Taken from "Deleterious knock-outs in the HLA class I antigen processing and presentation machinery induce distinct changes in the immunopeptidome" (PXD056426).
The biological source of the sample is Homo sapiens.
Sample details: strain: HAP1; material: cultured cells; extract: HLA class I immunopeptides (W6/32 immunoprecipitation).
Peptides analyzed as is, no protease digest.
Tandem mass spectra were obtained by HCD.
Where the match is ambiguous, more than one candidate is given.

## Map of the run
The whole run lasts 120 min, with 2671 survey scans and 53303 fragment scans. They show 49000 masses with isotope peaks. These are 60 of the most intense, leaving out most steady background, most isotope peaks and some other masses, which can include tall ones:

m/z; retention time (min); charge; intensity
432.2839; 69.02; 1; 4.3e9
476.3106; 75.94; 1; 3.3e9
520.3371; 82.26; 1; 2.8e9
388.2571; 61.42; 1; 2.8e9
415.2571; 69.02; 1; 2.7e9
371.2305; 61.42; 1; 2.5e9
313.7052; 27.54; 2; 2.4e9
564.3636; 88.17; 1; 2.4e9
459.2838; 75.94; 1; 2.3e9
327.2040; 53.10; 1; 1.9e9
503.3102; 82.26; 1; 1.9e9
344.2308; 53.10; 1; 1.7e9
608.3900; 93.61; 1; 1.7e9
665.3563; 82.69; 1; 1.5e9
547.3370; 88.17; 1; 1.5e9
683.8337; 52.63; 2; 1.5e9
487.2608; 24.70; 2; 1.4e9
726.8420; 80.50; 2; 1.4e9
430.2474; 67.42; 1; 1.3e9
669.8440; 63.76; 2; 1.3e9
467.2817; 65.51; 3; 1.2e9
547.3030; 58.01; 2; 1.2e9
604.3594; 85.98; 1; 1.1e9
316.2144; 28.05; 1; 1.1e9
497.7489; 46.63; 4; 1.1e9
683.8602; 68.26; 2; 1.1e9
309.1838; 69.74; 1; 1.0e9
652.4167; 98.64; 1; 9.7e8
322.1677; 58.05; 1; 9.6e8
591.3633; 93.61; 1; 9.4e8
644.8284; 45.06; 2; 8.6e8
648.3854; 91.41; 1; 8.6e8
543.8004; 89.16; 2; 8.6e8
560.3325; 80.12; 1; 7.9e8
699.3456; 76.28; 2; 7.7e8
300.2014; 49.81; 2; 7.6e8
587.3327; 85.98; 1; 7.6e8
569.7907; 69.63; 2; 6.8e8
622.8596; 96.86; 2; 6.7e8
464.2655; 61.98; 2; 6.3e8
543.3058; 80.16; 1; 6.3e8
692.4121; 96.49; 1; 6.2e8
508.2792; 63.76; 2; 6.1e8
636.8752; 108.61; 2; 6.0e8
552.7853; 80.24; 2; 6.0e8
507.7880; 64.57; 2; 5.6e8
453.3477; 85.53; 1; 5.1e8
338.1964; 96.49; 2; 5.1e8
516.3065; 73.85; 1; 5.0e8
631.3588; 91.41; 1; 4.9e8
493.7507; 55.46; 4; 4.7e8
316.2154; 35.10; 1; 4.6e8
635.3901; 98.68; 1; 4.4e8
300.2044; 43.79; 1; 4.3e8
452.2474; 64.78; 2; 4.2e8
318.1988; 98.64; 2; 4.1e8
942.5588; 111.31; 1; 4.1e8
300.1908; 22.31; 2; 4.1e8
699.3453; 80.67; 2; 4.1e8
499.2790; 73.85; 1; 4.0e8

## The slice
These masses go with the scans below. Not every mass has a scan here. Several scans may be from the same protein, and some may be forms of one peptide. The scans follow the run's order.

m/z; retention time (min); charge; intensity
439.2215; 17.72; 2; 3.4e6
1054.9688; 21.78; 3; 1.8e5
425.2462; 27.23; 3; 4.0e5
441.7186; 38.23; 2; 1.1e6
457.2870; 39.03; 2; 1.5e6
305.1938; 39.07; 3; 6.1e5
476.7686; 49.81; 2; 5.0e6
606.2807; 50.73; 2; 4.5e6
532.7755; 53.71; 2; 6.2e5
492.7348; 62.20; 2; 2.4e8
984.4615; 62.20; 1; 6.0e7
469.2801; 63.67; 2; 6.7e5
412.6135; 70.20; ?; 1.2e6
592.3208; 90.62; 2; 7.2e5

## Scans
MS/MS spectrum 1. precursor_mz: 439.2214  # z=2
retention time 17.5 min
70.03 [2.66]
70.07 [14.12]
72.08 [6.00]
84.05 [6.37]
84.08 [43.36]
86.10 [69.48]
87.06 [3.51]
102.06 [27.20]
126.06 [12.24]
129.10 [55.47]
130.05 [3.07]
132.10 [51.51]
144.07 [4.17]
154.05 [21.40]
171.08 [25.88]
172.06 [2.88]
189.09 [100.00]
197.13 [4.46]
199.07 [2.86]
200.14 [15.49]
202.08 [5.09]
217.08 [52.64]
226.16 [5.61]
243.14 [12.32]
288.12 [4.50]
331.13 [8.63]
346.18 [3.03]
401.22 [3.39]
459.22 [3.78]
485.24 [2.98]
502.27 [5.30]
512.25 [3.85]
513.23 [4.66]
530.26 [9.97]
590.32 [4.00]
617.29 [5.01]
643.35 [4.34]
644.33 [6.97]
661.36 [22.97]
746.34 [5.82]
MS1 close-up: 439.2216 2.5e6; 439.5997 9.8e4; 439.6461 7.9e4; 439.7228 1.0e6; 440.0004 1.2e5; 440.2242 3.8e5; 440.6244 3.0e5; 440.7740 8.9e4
Candidate peptides:
1. SEAKSNEL (99%)
Protein: Nucleoprotein TPR (TPR, P12270)
Matched peaks:
189.09	a_2
86.10	imm. L/I
217.08	b_2
132.10	y_1
84.08	imm. K-NH3
102.06	imm. E
661.36	y_6
200.14	int AK
243.14	y_2-H2O
331.13	int SNE
644.33	y_6-NH3
84.05	imm. E-H2O
746.34	b_7
202.08	int SN
617.29	b_6
288.12	b_3
643.35	y_6-H2O
590.32	y_5
459.22	int KSNE
87.06	imm. N
401.22	int AKSN
485.24	b_5-H2O
199.07	b_2-H2O

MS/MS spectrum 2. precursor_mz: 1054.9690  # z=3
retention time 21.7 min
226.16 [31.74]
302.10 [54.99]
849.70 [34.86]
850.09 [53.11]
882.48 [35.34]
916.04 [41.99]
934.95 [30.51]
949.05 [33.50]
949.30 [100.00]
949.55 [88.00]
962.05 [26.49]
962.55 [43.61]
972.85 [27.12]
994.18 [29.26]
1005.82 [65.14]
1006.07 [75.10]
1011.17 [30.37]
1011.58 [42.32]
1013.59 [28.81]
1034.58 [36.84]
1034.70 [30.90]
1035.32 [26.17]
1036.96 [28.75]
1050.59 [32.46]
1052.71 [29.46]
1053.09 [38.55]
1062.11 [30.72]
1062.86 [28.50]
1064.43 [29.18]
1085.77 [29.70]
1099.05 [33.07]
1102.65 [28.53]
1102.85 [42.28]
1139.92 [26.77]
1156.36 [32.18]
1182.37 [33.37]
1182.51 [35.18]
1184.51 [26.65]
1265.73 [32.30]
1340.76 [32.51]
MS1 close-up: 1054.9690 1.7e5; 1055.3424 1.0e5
Candidate peptides: unidentified

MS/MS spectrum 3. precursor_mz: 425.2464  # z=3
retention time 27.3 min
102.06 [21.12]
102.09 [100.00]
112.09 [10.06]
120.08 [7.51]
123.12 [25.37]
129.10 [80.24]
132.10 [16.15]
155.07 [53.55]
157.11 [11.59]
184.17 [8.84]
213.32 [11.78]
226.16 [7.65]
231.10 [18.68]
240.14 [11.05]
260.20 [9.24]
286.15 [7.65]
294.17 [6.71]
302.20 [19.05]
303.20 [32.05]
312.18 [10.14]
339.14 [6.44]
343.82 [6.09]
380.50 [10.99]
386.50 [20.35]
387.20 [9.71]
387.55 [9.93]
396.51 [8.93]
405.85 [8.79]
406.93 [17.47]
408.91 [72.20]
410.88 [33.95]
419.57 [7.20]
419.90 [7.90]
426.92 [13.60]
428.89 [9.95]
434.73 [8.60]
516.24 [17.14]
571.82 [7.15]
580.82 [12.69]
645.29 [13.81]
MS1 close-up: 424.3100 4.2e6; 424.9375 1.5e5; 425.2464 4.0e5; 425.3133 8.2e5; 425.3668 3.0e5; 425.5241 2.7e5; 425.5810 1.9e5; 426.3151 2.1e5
Candidate peptides:
1. RETEEKLQKL (90%)
Protein: ATPase MORC2 (MORC2, Q9Y6X9)
Matched peaks:
102.06	imm. E
516.24	b_4
132.10	y_1
645.29	b_5
112.09	imm. R-NH3
387.20	b_3
260.20	y_2
434.73	b_7-H2O++
419.90	precursor-NH3+++ M+1
286.15	b_2
419.57	precursor-NH3+++
571.82	b_9++

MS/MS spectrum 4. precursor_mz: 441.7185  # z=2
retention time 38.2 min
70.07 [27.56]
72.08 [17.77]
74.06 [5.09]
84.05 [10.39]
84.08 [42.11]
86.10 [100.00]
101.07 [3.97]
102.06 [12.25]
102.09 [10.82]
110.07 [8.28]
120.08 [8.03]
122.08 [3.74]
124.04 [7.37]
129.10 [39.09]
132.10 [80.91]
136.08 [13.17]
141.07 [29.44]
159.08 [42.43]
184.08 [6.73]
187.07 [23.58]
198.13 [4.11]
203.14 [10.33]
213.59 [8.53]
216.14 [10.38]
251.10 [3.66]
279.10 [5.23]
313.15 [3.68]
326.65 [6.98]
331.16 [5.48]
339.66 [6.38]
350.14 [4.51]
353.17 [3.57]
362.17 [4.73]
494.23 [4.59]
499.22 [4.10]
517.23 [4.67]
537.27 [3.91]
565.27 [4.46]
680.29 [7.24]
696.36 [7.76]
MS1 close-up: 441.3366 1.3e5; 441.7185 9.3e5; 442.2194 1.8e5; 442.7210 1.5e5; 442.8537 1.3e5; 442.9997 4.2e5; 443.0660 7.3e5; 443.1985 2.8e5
Candidate peptides:
1. GESKDYAL (85%)
Protein: Supervillin (SVIL, O95425)
Matched peaks:
86.10	imm. L/I
132.10	y_1
159.08	a_2
84.08	imm. K-NH3
187.07	b_2
136.08	imm. Y
102.06	imm. E
84.05	imm. E-H2O
216.14	int SK
203.14	y_2
696.36	y_6
680.29	b_6
331.16	int SKD
279.10	int DY
517.23	b_5
494.23	int SKDY
350.14	int DYA
198.13	int SK-H2O
499.22	b_5-H2O
313.15	int SKD-H2O
251.10	int DY-CO

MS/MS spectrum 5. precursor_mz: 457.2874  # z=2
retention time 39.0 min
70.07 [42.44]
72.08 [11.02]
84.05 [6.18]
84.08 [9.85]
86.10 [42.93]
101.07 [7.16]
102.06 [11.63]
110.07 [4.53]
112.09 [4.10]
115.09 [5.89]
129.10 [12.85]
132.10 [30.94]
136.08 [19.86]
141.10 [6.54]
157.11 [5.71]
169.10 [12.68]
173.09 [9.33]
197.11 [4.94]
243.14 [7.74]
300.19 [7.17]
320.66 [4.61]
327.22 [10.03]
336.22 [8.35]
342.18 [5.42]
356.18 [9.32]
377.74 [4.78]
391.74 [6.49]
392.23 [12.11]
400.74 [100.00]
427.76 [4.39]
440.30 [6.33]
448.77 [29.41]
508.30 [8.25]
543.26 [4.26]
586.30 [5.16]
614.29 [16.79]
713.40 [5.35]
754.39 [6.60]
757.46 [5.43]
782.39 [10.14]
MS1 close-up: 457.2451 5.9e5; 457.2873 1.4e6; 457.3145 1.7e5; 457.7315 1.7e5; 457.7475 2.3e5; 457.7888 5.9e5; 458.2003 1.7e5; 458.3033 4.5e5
Candidate peptides:
1. RALVGREL (90%)
Protein: Deubiquitinating protein VCPIP1 (VCPIP1, Q96JH7)
Matched peaks:
86.10	imm. L/I
132.10	y_1
448.77	precursor-NH3++
102.06	imm. E
72.08	imm. V
327.22	b_6++
243.14	y_2-H2O
391.74	b_7++
440.30	b_4
84.05	imm. E-H2O
757.46	y_7
112.09	imm. R-NH3

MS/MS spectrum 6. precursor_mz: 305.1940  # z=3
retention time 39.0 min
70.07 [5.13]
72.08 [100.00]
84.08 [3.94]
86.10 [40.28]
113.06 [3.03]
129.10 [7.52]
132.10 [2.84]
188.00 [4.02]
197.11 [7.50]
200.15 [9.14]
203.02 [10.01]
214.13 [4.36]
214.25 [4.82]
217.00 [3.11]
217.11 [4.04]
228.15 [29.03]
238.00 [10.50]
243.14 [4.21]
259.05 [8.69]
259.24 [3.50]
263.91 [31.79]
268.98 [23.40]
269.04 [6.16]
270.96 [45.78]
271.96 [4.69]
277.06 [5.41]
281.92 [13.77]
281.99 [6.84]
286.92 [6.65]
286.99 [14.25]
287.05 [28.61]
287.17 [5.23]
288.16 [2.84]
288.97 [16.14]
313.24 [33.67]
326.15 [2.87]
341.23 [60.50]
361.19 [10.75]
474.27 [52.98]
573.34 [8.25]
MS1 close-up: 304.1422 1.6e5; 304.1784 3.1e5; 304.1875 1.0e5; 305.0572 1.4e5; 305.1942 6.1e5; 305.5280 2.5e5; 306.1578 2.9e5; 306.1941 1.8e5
Candidate peptides:
1. RALVGREL (80%)
Protein: Deubiquitinating protein VCPIP1 (VCPIP1, Q96JH7), if the peptide is right
Matched peaks:
72.08	imm. V
341.23	b_3
474.27	y_4
86.10	imm. L/I
313.24	a_3
228.15	b_2
200.15	a_2
573.34	y_5
287.17	y_5++
214.13	int GR
243.14	y_2-H2O
132.10	y_1

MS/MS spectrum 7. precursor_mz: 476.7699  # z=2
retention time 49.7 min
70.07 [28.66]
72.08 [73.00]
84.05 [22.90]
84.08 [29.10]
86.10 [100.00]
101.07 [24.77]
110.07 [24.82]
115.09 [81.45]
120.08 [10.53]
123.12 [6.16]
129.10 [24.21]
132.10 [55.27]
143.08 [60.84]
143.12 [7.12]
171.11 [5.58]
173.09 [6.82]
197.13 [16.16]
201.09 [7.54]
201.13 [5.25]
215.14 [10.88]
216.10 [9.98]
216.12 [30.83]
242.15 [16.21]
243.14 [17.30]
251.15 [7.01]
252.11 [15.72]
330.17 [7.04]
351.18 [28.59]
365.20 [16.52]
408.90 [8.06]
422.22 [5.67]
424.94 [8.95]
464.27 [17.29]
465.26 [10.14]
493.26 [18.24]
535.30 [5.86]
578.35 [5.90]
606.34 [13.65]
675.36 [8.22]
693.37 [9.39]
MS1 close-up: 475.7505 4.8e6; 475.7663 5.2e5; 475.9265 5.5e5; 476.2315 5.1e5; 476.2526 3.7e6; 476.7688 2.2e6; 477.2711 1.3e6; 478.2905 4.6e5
Candidate peptides:
1. AAVNHISQL (95%)
Protein: Armadillo-like helical domain-containing protein 3 (ARMH3, Q5T2E6)
Matched peaks:
86.10	imm. L/I
115.09	a_2
72.08	imm. V
143.08	b_2
132.10	y_1
351.18	int VNH
110.07	imm. H
101.07	imm. Q
84.05	imm. Q-NH3
493.26	b_5
243.14	y_2-NH3
464.27	int VNHI
365.20	int NHI
242.15	b_3
252.11	int NH
606.34	b_6
465.26	a_5
216.10	int SQ
693.37	b_7
675.36	b_7-H2O
143.12	int AV-CO
330.17	y_3-NH3
251.15	int HI
578.35	a_6
422.22	int AVNH
171.11	int AV
201.13	int IS

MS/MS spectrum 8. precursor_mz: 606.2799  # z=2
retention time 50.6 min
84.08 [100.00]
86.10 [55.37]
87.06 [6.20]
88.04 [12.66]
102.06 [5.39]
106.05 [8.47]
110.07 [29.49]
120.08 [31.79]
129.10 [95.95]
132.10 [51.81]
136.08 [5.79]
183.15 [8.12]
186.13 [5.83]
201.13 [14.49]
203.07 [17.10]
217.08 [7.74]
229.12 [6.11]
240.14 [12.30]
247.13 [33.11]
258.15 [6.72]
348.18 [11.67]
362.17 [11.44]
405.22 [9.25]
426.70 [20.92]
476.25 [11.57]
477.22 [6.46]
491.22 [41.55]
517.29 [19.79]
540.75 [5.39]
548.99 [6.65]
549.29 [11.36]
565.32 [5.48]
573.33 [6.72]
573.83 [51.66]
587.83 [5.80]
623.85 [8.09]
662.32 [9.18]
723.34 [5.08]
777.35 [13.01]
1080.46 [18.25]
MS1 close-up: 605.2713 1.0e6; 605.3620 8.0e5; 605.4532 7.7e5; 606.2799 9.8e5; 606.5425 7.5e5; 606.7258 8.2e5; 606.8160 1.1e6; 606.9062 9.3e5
Candidate peptides:
1. KEFAGEDTSDL (99%)
Protein: Exportin-1 (XPO1, O14980)
Matched peaks:
84.08	imm. K-NH3
86.10	imm. L/I
132.10	y_1
247.13	y_2
120.08	imm. F
1080.46	b_10
777.35	b_7
88.04	imm. D
240.14	b_2-H2O
476.25	b_4
405.22	b_3
662.32	b_6
258.15	b_2
229.12	y_2-H2O
102.06	imm. E

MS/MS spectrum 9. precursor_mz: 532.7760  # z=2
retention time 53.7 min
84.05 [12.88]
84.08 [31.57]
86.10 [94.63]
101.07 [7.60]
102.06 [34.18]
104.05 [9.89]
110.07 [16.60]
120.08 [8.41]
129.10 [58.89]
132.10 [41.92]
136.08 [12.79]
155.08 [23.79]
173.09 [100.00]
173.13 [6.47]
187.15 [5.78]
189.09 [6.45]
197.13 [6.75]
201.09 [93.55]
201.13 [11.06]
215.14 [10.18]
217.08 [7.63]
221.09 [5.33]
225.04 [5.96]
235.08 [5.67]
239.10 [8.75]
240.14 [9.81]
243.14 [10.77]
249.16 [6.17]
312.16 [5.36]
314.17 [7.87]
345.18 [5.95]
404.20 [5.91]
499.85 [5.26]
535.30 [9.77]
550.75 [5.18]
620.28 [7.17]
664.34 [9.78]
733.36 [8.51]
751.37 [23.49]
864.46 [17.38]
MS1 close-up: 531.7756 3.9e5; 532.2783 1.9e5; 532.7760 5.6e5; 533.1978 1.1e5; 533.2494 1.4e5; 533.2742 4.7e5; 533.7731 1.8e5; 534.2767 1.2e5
Candidate peptides:
1. AELSEKSGML (99%)
Protein: Nucleoprotein TPR (TPR, P12270)
Matched peaks:
173.09	a_2
86.10	imm. L/I
201.09	b_2
132.10	y_1
102.06	imm. E
84.08	imm. K-NH3
751.37	y_7
864.46	y_8
84.05	imm. E-H2O
201.13	int LS
243.14	int EL
215.14	int EL-CO
104.05	imm. M
664.34	y_6
535.30	y_5
733.36	y_7-H2O
314.17	b_3
217.08	int SE
173.13	int LS-CO
189.09	int SE-CO
345.18	int SEK
404.20	int KSGM

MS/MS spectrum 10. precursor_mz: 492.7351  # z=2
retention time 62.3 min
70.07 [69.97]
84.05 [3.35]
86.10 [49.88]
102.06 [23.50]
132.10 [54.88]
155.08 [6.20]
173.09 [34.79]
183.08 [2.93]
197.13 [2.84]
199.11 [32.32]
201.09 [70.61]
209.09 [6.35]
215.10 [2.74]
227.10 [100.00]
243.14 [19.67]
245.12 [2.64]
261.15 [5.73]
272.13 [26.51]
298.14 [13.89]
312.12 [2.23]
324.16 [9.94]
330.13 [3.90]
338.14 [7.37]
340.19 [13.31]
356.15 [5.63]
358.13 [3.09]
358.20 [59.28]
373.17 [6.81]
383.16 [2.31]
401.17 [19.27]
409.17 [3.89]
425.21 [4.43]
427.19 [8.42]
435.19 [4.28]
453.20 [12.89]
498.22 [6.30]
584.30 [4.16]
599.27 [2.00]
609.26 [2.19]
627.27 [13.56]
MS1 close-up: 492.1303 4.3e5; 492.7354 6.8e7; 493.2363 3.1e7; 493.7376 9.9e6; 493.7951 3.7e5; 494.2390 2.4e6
Candidate peptides:
1. AEAEPEPEL (99%)
Protein: Endoplasmic reticulum protein SC65 (P3H4, Q92791) (or a close relative)
Matched peaks:
227.10	int EP
201.09	b_2
70.07	imm. P
358.20	y_3
132.10	y_1
86.10	imm. L/I
173.09	a_2
199.11	int EP-CO
272.13	b_3
102.06	imm. E
243.14	y_2-H2O
401.17	b_4
298.14	int AEP
627.27	b_6
340.19	y_3-H2O
453.20	int EPEP
324.16	int PEP
427.19	int EAEP
338.14	int EPE-H2O
373.17	a_4
209.09	int EP-H2O
498.22	b_5
261.15	y_2
356.15	int EPE
584.30	y_5
330.13	int EAE
84.05	imm. E-H2O
183.08	b_2-H2O
383.16	b_4-H2O
312.12	int EAE-H2O
609.26	b_6-H2O
599.27	a_6

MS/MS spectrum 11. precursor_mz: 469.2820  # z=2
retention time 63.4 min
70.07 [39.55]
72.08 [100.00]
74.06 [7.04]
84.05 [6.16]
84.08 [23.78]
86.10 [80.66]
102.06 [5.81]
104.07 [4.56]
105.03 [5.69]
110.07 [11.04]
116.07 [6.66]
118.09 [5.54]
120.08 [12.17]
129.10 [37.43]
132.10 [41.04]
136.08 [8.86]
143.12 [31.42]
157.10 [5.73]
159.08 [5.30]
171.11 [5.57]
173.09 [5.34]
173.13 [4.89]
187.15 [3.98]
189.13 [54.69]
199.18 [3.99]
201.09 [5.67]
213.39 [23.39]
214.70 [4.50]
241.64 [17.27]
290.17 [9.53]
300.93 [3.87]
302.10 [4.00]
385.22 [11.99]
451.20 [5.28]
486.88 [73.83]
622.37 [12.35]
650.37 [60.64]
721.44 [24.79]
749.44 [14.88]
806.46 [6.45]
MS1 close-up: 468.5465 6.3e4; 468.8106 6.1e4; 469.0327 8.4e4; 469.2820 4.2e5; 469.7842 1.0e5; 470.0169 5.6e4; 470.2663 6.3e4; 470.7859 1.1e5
Candidate peptides:
1. REVPPAVGL (99%)
Protein: Protein O-mannose kinase (POMK, Q9H5K3)
Matched peaks:
72.08	imm. V
86.10	imm. L/I
650.37	b_6
189.13	y_2
132.10	y_1
70.07	imm. P
129.10	int VG-CO
721.44	a_7
241.64	b_4++
749.44	b_7
622.37	a_6
385.22	b_3
290.17	b_5++
806.46	b_8
84.05	imm. E-H2O
102.06	imm. E
157.10	int VG
171.11	y_2-H2O

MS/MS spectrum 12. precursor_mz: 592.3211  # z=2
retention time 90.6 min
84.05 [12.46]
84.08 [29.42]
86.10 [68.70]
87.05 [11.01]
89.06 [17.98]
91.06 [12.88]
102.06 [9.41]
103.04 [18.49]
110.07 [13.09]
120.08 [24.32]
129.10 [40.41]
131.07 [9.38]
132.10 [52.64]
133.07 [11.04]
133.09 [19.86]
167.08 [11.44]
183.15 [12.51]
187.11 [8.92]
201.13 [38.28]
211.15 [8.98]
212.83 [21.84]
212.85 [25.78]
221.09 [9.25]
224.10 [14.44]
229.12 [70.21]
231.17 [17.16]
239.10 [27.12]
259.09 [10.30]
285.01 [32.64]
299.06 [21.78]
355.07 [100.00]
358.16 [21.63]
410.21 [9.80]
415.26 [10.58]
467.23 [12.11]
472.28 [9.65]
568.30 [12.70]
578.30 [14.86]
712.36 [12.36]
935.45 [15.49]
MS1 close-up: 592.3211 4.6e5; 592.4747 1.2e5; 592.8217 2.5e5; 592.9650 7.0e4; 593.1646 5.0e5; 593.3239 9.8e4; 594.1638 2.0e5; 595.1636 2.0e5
Candidate peptides:
1. VEEPLGSGPSVL (99%)
Protein: Lamin-B2 (LMNB2, Q03252)
Matched peaks:
229.12	b_2
86.10	imm. L/I
132.10	y_1
201.13	a_2
358.16	b_3
231.17	y_2
935.45	b_10-H2O
568.30	b_5
84.05	imm. E-H2O
712.36	b_7
415.26	y_4
472.28	y_5
102.06	imm. E

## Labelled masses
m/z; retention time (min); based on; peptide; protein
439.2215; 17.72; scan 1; SEAKSNEL; TPR
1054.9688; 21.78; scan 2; unlabelled; -
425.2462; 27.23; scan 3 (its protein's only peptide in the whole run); RETEEKLQKL; MORC2 (rests on one peptide)
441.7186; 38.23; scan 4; GESKDYAL; SVIL
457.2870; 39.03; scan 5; RALVGREL; VCPIP1
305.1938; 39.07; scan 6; RALVGREL (uncertain); VCPIP1, if the peptide is right
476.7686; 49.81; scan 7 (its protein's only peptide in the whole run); AAVNHISQL; ARMH3 (rests on one peptide)
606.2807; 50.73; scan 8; KEFAGEDTSDL; XPO1
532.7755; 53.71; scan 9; AELSEKSGML; TPR
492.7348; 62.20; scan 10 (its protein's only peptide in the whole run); AEAEPEPEL; P3H4 (or a close relative) (rests on one peptide)
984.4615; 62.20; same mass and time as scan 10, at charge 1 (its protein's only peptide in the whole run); AEAEPEPEL; P3H4 (or a close relative) (rests on one peptide)
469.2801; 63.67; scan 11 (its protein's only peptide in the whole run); REVPPAVGL; POMK (rests on one peptide)
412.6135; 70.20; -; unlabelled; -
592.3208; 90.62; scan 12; VEEPLGSGPSVL; LMNB2

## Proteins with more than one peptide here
- Scans 1 and 9: 2 peptides of Nucleoprotein TPR (TPR, P12270). These scans cover residues 296-303 and 1312-1321 of its 2363 residues.